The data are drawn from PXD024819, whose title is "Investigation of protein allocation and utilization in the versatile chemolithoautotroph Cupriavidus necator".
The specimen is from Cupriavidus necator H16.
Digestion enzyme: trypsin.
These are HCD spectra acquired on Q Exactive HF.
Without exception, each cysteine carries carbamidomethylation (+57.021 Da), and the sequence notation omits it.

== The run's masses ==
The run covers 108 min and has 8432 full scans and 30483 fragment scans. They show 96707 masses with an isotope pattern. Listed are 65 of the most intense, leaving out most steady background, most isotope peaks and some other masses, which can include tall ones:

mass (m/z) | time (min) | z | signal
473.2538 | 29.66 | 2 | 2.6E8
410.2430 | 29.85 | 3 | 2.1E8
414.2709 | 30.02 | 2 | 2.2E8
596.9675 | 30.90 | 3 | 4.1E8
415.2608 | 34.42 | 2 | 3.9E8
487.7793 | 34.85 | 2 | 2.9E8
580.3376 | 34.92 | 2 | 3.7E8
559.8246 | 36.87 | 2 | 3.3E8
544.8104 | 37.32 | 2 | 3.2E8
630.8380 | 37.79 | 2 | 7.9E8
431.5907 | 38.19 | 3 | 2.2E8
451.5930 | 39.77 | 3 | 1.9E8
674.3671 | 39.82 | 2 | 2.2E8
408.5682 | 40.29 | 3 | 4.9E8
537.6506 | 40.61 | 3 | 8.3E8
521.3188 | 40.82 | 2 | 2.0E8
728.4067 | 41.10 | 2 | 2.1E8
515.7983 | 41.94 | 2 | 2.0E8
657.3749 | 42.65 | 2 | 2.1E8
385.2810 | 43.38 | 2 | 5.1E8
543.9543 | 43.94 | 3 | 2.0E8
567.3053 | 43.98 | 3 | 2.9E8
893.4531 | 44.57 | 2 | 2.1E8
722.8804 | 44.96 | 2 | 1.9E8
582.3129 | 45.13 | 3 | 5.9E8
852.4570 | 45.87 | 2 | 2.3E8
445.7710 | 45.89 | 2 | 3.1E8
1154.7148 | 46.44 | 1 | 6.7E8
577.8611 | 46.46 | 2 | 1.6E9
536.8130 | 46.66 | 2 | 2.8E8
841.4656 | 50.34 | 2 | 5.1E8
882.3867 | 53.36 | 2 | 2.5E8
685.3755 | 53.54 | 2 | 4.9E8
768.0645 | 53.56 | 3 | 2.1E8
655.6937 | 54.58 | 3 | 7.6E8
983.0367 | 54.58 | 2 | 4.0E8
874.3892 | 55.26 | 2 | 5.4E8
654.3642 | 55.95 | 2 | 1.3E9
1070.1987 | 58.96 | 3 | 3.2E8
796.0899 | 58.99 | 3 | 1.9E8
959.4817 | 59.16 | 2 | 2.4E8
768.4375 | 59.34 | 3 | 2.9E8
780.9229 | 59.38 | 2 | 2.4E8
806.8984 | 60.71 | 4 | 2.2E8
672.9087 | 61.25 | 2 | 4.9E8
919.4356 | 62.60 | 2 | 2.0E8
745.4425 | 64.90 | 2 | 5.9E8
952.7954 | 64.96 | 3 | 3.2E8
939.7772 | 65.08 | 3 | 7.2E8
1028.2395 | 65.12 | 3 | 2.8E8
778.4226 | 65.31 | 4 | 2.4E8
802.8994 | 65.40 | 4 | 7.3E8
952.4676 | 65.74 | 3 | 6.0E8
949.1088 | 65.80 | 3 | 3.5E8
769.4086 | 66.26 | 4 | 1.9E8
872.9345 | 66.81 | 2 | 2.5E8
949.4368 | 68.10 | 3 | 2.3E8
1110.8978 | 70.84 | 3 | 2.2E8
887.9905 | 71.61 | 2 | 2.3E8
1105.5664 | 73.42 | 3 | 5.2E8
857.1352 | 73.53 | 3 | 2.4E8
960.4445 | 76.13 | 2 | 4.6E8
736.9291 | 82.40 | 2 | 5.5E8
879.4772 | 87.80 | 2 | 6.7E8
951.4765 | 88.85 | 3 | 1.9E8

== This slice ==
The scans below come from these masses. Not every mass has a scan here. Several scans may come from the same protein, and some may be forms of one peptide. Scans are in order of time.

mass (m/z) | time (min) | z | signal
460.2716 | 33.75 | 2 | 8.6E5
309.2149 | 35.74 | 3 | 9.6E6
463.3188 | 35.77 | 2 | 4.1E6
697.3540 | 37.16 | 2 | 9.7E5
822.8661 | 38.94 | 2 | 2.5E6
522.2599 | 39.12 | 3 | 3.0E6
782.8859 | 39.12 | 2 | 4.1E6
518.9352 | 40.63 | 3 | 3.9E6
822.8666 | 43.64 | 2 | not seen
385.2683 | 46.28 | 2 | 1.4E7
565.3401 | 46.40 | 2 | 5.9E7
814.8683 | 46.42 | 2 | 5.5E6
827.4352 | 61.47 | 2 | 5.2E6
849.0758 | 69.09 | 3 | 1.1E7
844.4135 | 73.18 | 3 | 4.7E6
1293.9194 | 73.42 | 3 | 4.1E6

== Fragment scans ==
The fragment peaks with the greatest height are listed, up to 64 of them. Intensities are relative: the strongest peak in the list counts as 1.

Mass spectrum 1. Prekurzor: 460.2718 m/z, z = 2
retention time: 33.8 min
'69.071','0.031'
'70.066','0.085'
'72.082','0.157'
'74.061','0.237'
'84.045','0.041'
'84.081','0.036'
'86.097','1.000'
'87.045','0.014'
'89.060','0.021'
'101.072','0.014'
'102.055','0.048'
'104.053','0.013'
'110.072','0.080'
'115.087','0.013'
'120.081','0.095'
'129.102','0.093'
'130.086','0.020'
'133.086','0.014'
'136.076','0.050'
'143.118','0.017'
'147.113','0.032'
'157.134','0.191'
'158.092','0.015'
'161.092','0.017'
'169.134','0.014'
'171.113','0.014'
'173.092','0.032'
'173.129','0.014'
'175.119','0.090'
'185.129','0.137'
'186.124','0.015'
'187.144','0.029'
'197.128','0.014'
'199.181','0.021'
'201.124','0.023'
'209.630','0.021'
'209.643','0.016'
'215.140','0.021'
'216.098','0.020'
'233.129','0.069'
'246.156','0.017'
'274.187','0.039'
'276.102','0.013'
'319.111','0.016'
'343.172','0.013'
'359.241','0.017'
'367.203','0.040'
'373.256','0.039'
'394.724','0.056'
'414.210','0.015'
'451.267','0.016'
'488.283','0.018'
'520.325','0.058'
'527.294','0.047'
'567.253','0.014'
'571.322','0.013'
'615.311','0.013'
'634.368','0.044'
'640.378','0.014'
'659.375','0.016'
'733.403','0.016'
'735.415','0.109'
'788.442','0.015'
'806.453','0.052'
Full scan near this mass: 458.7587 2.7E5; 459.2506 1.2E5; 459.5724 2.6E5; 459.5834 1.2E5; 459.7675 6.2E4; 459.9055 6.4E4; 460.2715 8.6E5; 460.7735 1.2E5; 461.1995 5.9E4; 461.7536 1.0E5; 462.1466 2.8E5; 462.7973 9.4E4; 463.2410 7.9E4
Peptide call: IATNFVVR
Conf.: 0.99
Alternative assignments: n/a
Source protein: Large ribosomal subunit protein uL16 (rplP, Q0K626)
Peak labels:
175.119: y1
274.187: y2
373.256: y3
520.325: y4
634.368: y5
735.415: y6
806.453: y7
185.129: b2
158.092: y1-17
788.442: y7-18
394.724: y7-18^2+
157.134: a2
451.267: p-18^2+
173.092: internal-AT
216.098: internal-TN
72.082: imm V
74.061: imm T
86.097: imm L/I
120.081: imm F

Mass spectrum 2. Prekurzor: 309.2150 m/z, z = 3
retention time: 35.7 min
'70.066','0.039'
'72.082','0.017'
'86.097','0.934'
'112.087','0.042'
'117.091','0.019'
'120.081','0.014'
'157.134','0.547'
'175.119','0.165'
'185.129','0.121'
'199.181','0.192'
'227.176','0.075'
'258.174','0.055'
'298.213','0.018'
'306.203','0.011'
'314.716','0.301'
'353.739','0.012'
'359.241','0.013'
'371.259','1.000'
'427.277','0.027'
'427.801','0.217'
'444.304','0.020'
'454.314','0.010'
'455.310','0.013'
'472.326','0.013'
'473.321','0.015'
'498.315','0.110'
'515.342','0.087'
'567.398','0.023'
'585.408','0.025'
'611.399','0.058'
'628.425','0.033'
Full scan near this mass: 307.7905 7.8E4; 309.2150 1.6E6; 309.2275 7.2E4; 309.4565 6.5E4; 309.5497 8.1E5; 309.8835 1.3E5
Peptide call: ALLLALRR
Conf.: 0.90
Alternative assignments: ALLLAIRR, probability 0.10
These differ only by I and L, which have the same mass.
Source protein: ROK family protein (frcR, Q0K140)
Peak labels, taking the likeliest candidate:
175.119: y1
444.304: y3
515.342: y4
258.174: y4^2+
628.425: y5
314.716: y5^2+
371.259: y6^2+
427.801: y7^2+
185.129: b2
298.213: b3
427.277: y3-17
498.315: y4-17
611.399: y5-17
306.203: y5-17^2+
157.134: a2
199.181: internal-LL-28
227.176: internal-LL
454.314: internal-LALR
86.097: imm L/I
112.087: imm R-17

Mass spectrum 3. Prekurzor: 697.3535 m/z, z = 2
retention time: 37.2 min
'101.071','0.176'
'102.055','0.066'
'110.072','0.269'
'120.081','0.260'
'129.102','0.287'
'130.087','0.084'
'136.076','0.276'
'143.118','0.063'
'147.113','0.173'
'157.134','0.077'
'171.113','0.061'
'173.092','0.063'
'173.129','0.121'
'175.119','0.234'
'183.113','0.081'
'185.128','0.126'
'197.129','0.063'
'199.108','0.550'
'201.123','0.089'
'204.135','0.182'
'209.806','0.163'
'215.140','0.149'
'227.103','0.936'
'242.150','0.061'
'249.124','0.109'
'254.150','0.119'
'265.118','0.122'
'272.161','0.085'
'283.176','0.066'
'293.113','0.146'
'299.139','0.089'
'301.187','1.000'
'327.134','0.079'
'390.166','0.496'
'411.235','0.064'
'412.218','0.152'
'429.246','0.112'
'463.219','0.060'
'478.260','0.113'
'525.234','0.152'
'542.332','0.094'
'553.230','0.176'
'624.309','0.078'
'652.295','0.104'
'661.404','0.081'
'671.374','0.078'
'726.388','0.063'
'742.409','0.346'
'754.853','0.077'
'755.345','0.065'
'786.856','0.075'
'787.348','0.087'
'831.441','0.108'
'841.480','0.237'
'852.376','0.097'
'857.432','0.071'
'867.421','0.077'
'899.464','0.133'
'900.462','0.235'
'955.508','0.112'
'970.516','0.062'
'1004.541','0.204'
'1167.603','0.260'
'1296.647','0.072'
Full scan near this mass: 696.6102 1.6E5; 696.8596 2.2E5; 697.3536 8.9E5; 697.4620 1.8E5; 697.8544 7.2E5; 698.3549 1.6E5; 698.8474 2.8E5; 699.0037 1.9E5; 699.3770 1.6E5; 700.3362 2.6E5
Peptide call: PEYYVAEIQPGK
Conf.: 0.99
Alternative assignments: n/a
Source protein: Large ribosomal subunit protein uL16 (rplP, Q0K626)
Peak labels:
147.113: y1
204.135: y2
301.187: y3
429.246: y4
542.332: y5
671.374: y6
742.409: y7
841.480: y8
1004.541: y9
1167.603: y10
1296.647: y11
227.103: b2
390.166: b3
553.230: b4
652.295: b5
852.376: b7
129.102: y1-18
130.087: y1-17
283.176: y3-18
411.235: y4-18
412.218: y4-17
199.108: a2
525.234: a4
143.118: internal-VA-28
171.113: internal-VA
242.150: internal-IQ
265.118: internal-EY-28
293.113: internal-EY
299.139: internal-YY-28
327.134: internal-YY
463.219: internal-YVAE
101.071: imm Q
102.055: imm E
136.076: imm Y

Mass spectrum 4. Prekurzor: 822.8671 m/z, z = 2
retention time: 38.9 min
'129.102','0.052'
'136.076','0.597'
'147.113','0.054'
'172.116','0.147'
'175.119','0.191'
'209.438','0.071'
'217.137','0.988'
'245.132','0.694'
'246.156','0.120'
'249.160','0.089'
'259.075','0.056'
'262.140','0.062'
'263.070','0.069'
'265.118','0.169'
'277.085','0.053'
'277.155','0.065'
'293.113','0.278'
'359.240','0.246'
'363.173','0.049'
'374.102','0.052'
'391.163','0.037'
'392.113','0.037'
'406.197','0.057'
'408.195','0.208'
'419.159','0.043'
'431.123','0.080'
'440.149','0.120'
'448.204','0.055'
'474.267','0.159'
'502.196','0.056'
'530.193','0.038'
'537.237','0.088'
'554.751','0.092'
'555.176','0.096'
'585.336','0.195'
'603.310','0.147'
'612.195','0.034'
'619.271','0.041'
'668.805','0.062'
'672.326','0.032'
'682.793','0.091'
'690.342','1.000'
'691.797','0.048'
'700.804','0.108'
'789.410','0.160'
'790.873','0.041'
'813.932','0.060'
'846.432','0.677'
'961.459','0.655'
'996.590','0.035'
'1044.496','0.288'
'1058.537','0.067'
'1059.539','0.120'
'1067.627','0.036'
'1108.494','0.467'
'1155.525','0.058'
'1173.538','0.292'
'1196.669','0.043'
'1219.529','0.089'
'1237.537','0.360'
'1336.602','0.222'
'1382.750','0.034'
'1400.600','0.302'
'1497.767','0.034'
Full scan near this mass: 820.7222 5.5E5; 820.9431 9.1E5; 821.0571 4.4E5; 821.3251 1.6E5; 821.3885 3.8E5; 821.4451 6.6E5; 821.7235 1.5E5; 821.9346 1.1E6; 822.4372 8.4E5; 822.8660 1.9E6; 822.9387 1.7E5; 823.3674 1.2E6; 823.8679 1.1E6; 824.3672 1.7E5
Peptide call: MLYEM[+15.9949]DGVSEDLAR
Conf.: 0.99
Alternative assignments: n/a
Source protein: Large ribosomal subunit protein uL16 (rplP, Q0K626)
Peak labels:
175.119: y1
246.156: y2
359.240: y3
474.267: y4
603.310: y5
690.342: y6
789.410: y7
846.432: y8
961.459: y9
1108.494: y10
554.751: y10^2+
1237.537: y11
619.271: y11^2+
1400.600: y12
700.804: y12^2+
245.132: b2
408.195: b3
537.237: b4
672.326: y6-18
1044.496: y10-64
1173.538: y11-64
1219.529: y11-18
1336.602: y12-64
668.805: y12-64^2+
691.797: y12-18^2+
217.137: a2
249.160: internal-LY-28
259.075: internal-EM[+15.9949]-18
263.070: internal-M[+15.9949]D
265.118: internal-YE-28
277.085: internal-EM[+15.9949]
277.155: internal-LY
293.113: internal-YE
374.102: internal-EM[+15.9949]D-18
392.113: internal-EM[+15.9949]D
406.197: internal-LYE
419.159: internal-M[+15.9949]DGV
440.149: internal-YEM[+15.9949]
555.176: internal-YEM[+15.9949]D
136.076: imm Y

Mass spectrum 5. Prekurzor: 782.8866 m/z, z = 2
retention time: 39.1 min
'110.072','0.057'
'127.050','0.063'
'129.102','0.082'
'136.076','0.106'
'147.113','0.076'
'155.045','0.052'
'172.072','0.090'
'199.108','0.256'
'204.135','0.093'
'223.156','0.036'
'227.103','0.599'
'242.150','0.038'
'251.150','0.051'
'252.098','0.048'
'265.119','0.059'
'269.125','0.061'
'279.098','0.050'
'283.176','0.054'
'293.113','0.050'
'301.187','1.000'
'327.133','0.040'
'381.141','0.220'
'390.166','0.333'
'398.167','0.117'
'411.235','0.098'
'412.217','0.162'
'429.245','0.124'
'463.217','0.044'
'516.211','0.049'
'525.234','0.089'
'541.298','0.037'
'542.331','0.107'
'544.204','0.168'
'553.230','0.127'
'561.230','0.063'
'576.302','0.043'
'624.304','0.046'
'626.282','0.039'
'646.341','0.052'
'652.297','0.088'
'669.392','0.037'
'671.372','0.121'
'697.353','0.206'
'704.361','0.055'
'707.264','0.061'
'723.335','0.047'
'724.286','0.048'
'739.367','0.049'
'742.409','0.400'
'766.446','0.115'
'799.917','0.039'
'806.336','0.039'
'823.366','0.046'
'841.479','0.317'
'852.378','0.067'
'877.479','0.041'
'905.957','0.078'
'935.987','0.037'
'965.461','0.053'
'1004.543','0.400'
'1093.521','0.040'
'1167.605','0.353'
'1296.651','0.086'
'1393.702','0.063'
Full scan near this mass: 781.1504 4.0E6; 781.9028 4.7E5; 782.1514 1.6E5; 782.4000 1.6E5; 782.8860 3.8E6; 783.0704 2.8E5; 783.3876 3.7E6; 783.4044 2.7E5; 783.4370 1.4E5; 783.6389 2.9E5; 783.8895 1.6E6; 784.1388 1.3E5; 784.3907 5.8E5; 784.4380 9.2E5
Against scan 3, the neutral mass is about 171.07 Da heavier. The peaks in common include scan 3's y4, y5, y6, y7, y8, y9, y10 and y11. Shifted by that mass: scan 3's b2 to 398.167 (b4 here), b3 to 561.230 (b5 here), b5 to 823.366 (b7 here).
Peptide call: GNPEYYVAEIQPGK
Conf.: 0.99
Alternative assignments: n/a
Source protein: Large ribosomal subunit protein uL16 (rplP, Q0K626)
Peak labels:
147.113: y1
204.135: y2
301.187: y3
429.245: y4
542.331: y5
671.372: y6
742.409: y7
841.479: y8
1004.543: y9
1167.605: y10
1296.651: y11
1393.702: y12
697.353: y12^2+
172.072: b2
269.125: b3
398.167: b4
561.230: b5
823.366: b7
129.102: y1-18
283.176: y3-18
411.235: y4-18
412.217: y4-17
155.045: b2-17
252.098: b3-17
381.141: b4-17
544.204: b5-17
707.264: b6-17
806.336: b7-17
199.108: internal-PE-28
227.103: internal-PE
242.150: internal-IQ
265.119: internal-EY-28
293.113: internal-EY
327.133: internal-YY
390.166: internal-PEY
463.217: internal-YVAE
553.230: internal-PEYY
652.297: internal-PEYYV
723.335: internal-PEYYVA
136.076: imm Y

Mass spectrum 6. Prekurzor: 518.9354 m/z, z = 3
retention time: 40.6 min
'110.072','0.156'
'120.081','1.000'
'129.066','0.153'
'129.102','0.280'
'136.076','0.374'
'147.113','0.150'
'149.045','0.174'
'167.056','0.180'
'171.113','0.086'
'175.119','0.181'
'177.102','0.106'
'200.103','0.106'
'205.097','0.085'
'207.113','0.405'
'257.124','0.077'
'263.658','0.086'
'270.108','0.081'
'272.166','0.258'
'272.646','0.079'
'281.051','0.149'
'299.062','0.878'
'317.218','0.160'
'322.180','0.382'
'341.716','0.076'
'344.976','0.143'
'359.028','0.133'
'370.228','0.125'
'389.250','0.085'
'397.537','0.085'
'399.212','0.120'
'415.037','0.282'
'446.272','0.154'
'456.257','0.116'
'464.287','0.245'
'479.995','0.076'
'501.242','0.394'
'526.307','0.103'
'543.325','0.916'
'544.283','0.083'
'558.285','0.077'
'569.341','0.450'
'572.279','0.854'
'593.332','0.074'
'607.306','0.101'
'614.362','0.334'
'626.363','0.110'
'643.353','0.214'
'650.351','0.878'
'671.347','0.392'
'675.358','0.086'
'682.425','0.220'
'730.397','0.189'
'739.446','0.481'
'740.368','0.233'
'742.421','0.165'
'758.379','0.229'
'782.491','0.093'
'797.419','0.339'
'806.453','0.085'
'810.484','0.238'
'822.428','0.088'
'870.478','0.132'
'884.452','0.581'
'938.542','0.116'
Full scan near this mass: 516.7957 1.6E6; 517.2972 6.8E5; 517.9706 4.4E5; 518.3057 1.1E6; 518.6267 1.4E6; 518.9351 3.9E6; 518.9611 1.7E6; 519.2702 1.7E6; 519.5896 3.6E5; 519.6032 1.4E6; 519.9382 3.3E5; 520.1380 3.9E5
Peptide call: ATRGN[+0.9840]AVSFGEFGLK
Conf.: 0.95
Alternative assignments: n/a
Source protein: Large ribosomal subunit protein uL16 (rplP, Q0K626)
Peak labels:
147.113: y1
317.218: y3
464.287: y4
593.332: y5
650.351: y6
797.419: y7
399.212: y7^2+
884.452: y8
501.242: b5
572.279: b6
671.347: b7
758.379: b8
129.102: y1-18
740.368: b8-18
544.283: a6
643.353: a7
120.081: imm F

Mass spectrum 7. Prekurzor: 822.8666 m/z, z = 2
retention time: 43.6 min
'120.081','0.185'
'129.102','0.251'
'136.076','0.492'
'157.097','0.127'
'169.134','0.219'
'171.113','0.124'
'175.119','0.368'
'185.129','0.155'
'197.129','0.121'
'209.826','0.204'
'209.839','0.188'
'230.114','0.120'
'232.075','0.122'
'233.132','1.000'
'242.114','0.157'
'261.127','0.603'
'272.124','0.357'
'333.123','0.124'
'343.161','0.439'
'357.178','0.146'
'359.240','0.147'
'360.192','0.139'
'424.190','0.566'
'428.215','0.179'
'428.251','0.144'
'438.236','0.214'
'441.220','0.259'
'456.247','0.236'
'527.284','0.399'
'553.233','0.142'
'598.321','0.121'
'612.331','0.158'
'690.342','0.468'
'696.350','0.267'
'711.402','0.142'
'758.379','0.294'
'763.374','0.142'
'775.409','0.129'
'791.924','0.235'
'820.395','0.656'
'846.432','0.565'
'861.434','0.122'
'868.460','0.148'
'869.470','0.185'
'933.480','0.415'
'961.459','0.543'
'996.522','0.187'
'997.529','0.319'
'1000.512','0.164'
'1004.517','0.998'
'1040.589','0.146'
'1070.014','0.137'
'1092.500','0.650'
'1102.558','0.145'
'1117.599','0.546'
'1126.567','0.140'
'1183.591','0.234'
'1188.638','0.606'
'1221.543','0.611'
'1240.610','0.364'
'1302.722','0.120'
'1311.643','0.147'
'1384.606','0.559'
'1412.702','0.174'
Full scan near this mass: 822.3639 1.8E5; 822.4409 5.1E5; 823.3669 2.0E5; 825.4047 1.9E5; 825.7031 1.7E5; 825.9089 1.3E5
Same precursor as scan 4, but 5 min later. A modification may sit on another residue here, which would move the fragments between the two sites. Shared peaks include that scan's y1, y3, y6, y8 and y9.
Peptide call: M[+15.9949]LYEMDGVSEDLAR
Conf.: 0.99
Alternative assignments: n/a
Source protein: Large ribosomal subunit protein uL16 (rplP, Q0K626)
Peak labels:
175.119: y1
359.240: y3
690.342: y6
846.432: y8
961.459: y9
1092.500: y10
1221.543: y11
1384.606: y12
261.127: b2
424.190: b3
553.233: b4
197.129: b2-64
360.192: b3-64
233.132: a2
272.124: internal-DGV
136.076: imm Y

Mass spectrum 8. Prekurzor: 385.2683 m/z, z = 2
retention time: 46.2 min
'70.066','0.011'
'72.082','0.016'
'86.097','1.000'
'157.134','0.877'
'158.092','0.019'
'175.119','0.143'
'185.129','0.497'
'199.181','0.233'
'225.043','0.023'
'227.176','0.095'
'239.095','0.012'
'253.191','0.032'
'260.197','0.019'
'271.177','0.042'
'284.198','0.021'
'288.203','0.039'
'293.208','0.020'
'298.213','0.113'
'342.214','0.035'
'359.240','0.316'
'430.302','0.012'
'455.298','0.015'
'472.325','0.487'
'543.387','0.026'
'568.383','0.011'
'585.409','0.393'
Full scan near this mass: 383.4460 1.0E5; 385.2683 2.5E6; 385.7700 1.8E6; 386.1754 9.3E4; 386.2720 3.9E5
Against scan 2, the neutral mass is about 156.10 Da lighter. Shared peaks include scan 2's b2, b3 and y1. Moved by the same mass, divided by the ion's charge: that scan's y3 to 288.203 (y2 here), y4 to 359.240 (y3 here), y5 to 472.325 (y4 here), y6^2+ to 293.208 (y5^2+ here).
Peptide call: ALLLALR
Conf.: 0.90
Alternative assignments: ALLLAIR, probability 0.10
These differ only by I and L, which have the same mass.
Source protein: ROK family protein (frcR, Q0K140)
Peak labels, taking the likeliest candidate:
175.119: y1
288.203: y2
359.240: y3
472.325: y4
585.409: y5
293.208: y5^2+
185.129: b2
298.213: b3
158.092: y1-17
271.177: y2-17
342.214: y3-17
455.298: y4-17
568.383: y5-17
157.134: a2
199.181: internal-LL-28
227.176: internal-LL
86.097: imm L/I

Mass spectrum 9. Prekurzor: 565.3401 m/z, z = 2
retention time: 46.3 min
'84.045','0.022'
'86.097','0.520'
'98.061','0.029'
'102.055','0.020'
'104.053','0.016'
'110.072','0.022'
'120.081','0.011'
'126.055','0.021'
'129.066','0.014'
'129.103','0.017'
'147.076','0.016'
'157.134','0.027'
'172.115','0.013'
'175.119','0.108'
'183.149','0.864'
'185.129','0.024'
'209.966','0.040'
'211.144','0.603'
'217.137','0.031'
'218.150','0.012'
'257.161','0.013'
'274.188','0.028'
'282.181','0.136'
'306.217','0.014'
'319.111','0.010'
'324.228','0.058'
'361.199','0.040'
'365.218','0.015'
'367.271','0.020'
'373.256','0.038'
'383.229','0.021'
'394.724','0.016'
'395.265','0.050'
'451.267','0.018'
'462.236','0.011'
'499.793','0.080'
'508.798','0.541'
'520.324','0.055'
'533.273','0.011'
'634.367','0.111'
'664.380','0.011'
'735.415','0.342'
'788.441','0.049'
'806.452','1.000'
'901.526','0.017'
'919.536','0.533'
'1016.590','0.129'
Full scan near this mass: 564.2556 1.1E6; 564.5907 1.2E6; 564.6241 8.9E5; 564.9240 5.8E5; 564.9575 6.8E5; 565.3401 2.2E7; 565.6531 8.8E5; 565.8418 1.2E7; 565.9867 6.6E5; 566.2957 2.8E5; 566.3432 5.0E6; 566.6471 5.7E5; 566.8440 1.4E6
Against scan 1, the neutral mass is about 210.14 Da heavier. Shared peaks include scan 1's y1, y2, y3, y4, y5, y6 and y7. Shifted by that mass: scan 1's b2 to 395.265 (b4 here).
Peptide call: LPIATNFVVR
Conf.: 0.99
Alternative assignments: n/a
Source protein: Large ribosomal subunit protein uL16 (rplP, Q0K626)
Peak labels:
175.119: y1
274.188: y2
373.256: y3
520.324: y4
634.367: y5
735.415: y6
806.452: y7
919.536: y8
1016.590: y9
508.798: y9^2+
211.144: b2
324.228: b3
395.265: b4
257.161: y2-17
788.441: y7-18
394.724: y7-18^2+
901.526: y8-18
451.267: y8-18^2+
499.793: y9-18^2+
306.217: b3-18
183.149: a2
367.271: a4
157.134: internal-IA-28
185.129: internal-IA
282.181: internal-PIA
383.229: internal-PIAT
462.236: internal-TNFV
86.097: imm L/I
120.081: imm F

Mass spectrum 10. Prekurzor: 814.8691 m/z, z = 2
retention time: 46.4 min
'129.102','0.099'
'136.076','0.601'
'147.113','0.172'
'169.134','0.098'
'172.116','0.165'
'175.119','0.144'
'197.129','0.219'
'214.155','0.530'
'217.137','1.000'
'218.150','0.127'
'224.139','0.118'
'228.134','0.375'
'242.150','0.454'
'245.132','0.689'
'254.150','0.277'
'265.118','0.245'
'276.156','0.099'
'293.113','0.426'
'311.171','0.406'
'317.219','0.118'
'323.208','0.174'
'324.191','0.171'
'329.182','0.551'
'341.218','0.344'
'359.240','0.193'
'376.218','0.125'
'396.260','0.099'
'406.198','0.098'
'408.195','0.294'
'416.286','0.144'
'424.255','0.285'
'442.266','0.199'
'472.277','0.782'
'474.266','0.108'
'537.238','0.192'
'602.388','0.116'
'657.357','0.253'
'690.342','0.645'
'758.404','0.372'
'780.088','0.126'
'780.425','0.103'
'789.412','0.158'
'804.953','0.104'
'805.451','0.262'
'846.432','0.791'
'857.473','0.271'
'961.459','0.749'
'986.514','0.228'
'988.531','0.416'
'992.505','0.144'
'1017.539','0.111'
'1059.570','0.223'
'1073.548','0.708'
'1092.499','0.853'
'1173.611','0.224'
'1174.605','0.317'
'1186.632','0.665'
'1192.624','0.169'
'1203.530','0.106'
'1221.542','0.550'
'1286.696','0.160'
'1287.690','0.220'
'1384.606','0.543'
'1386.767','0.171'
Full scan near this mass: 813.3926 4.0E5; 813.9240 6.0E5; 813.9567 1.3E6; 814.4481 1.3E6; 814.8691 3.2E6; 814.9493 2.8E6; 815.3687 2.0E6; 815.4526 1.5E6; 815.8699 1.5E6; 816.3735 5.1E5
Against scan 7, this peptide measures about 15.99 Da lighter. The peaks in common include scan 7's y1, y3, y6, y8, y9, y10, y11 and y12. Moved by the same mass: scan 7's b2 to 245.132, b3 to 408.195, b4 to 537.238.
Peptide call: MLYEMDGVSEDLAR
Conf.: 0.99
Alternative assignments: n/a
Source protein: Large ribosomal subunit protein uL16 (rplP, Q0K626)
Peak labels:
175.119: y1
359.240: y3
474.266: y4
690.342: y6
789.412: y7
846.432: y8
961.459: y9
1092.499: y10
1221.542: y11
1384.606: y12
245.132: b2
408.195: b3
537.238: b4
1203.530: y11-18
217.137: a2
406.198: internal-LYE
136.076: imm Y
Likely interfering peptide: QIVLNAGEEASVVVAK (2+, m/z 813.96): y1 147.113, y2 218.150, b2 242.150, y3 317.219, b3 341.218, y4 416.286, y6 602.388, y10 988.531, y11 1059.570, y12 1173.611, y13 1286.696

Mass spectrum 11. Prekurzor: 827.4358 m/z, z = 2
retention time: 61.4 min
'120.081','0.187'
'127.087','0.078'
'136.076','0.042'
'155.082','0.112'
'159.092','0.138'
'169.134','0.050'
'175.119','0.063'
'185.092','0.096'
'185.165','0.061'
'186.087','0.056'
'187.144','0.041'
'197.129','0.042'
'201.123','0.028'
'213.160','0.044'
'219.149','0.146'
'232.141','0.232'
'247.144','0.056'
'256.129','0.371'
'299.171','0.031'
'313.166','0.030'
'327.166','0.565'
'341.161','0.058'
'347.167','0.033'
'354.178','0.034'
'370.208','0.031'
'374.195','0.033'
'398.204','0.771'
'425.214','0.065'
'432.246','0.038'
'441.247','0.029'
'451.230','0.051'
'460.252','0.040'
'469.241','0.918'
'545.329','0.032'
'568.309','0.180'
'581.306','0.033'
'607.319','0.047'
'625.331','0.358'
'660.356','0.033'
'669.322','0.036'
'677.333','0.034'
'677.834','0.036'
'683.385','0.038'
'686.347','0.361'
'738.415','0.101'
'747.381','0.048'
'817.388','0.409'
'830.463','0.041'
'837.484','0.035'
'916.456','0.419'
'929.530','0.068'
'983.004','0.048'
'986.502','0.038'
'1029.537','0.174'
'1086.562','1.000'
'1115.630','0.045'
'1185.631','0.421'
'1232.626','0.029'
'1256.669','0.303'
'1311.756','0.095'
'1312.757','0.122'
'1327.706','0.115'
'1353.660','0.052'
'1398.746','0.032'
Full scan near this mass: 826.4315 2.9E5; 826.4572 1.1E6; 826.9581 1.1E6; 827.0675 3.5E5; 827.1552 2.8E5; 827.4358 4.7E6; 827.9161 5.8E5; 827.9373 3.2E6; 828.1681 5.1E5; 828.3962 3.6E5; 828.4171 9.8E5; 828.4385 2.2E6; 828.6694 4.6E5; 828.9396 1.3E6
Peptide call: no reliable match

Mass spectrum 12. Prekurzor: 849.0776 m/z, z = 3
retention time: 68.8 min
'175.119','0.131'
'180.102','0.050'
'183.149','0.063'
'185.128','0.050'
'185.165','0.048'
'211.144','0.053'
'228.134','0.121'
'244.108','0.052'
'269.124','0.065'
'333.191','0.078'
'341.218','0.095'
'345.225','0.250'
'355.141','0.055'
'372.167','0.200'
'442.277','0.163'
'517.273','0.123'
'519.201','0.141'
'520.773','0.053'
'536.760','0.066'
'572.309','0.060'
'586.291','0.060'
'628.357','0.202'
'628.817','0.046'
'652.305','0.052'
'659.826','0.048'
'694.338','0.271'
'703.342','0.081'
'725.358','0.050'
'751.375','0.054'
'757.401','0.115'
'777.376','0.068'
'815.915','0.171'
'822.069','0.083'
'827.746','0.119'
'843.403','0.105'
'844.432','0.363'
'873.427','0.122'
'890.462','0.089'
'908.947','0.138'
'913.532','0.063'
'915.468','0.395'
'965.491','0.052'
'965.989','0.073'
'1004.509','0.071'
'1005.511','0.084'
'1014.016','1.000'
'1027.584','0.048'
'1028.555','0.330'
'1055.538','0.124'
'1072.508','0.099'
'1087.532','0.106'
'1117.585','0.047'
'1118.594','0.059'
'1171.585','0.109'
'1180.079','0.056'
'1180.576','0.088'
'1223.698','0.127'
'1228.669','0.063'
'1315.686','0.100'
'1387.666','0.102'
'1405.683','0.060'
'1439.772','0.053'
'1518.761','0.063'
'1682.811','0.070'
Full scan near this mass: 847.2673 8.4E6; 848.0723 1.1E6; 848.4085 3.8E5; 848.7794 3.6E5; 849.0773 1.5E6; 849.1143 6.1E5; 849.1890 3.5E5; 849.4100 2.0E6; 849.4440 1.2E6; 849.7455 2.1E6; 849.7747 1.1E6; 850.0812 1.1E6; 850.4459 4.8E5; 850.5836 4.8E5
Peptide call: WGQM[+15.9949]PLADLMQDILREDGDIGR
Conf.: 0.99
Alternative assignments: n/a
Source protein: Type VI secretion system protein TssA (tssA, A0AAE5ZK82)
Peak labels:
175.119: y1
345.225: y3
517.273: y5
572.309: y10^2+
815.915: y14^2+
873.427: y15^2+
908.947: y16^2+
965.491: y17^2+
1014.016: y18^2+
1087.532: y19^2+
725.358: y19^3+
1180.079: y21^2+
244.108: b2
372.167: b3
519.201: b4
1005.511: y18-17^2+
1055.538: y19-64^2+
355.141: b3-17
827.746: p-64^3+
843.403: p-17^3+
965.989: y17^2+ isotope
1180.576: y21^2+ isotope
Likely interfering peptide: VQLLFVCTPGNPTGAVLSLEDWK (3+, m/z 848.78): b2 228.134, y2 333.191, b3 341.218, y6 777.376, y7 890.462, y10 1117.585, y12 1315.686

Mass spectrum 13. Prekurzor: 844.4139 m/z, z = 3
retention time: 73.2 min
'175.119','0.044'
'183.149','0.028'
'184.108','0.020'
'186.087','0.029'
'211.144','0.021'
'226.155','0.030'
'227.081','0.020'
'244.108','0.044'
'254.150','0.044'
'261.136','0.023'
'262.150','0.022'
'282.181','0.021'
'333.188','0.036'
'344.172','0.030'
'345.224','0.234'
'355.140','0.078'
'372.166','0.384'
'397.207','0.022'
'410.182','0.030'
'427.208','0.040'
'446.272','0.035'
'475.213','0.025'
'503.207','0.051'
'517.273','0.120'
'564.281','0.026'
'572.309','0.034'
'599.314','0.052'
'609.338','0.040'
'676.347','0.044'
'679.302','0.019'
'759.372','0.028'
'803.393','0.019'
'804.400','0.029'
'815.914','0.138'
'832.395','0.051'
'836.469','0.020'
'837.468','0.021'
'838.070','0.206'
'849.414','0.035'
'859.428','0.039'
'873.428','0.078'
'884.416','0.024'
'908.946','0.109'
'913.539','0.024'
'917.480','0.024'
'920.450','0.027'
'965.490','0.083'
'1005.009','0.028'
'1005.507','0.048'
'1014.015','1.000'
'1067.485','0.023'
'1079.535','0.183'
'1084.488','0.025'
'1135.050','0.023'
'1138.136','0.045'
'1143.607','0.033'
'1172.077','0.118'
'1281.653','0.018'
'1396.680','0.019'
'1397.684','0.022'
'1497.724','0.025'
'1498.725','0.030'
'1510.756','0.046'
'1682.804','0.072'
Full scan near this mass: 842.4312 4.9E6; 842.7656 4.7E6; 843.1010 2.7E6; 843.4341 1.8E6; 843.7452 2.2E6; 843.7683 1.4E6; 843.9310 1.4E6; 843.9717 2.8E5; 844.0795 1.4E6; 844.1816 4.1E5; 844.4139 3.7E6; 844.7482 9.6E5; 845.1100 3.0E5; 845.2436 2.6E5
Peptide call: WGQMPLADLMQDILREDGDIGR as its M+2 isotope
Conf.: 0.99
Alternative assignments: n/a
Source protein: Type VI secretion system protein TssA (tssA, A0AAE5ZK82)
Peak labels:
175.119: y1
345.224: y3
517.273: y5
1143.607: y10
572.309: y10^2+
759.372: y13^2+
815.914: y14^2+
873.428: y15^2+
908.946: y16^2+
965.490: y17^2+
1014.015: y18^2+
1079.535: y19^2+
1172.077: y21^2+
244.108: b2
372.166: b3
503.207: b4
1005.009: y18-18^2+
1005.507: y18-17^2+
1135.050: y20-17^2+
355.140: b3-17
1084.488: b19-17^2+
344.172: a3
475.213: a4
838.070: p-17^3+
183.149: internal-PL-28
186.087: internal-GQ
211.144: internal-PL
282.181: internal-PLA
397.207: internal-PLAD

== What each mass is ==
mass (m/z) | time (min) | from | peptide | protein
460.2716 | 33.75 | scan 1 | IATNFVVR | rplP
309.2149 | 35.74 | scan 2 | ALLLALRR | frcR
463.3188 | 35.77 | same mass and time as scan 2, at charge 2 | ALLLALRR | frcR
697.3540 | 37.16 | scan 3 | PEYYVAEIQPGK | rplP
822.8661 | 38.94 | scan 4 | MLYEM[+15.9949]DGVSEDLAR | rplP
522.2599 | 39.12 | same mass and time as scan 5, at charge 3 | GNPEYYVAEIQPGK | rplP
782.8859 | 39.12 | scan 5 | GNPEYYVAEIQPGK | rplP
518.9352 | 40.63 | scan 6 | ATRGN[+0.9840]AVSFGEFGLK | rplP
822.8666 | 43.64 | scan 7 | M[+15.9949]LYEMDGVSEDLAR | rplP
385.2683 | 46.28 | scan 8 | ALLLALR | frcR
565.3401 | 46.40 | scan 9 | LPIATNFVVR | rplP
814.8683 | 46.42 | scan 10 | MLYEMDGVSEDLAR | rplP
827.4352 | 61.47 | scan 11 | unknown | -
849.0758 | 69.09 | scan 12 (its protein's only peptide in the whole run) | WGQM[+15.9949]PLADLMQDILREDGDIGR | tssA (rests on one peptide)
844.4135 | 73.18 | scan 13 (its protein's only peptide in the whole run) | WGQMPLADLMQDILREDGDIGR as its M+2 isotope | tssA (rests on one peptide)
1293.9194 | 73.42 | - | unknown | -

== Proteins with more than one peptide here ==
- Scans 1, 3, 4, 5, 6, 7, 9 and 10: 6 peptides of Large ribosomal subunit protein uL16 (rplP, Q0K626). These scans cover residues 21-35, 88-115 and 125-134 of its 138 residues.
- Scans 2 and 8: 2 peptides of ROK family protein (frcR, Q0K140). These scans cover residues 22-29 of its 422 residues.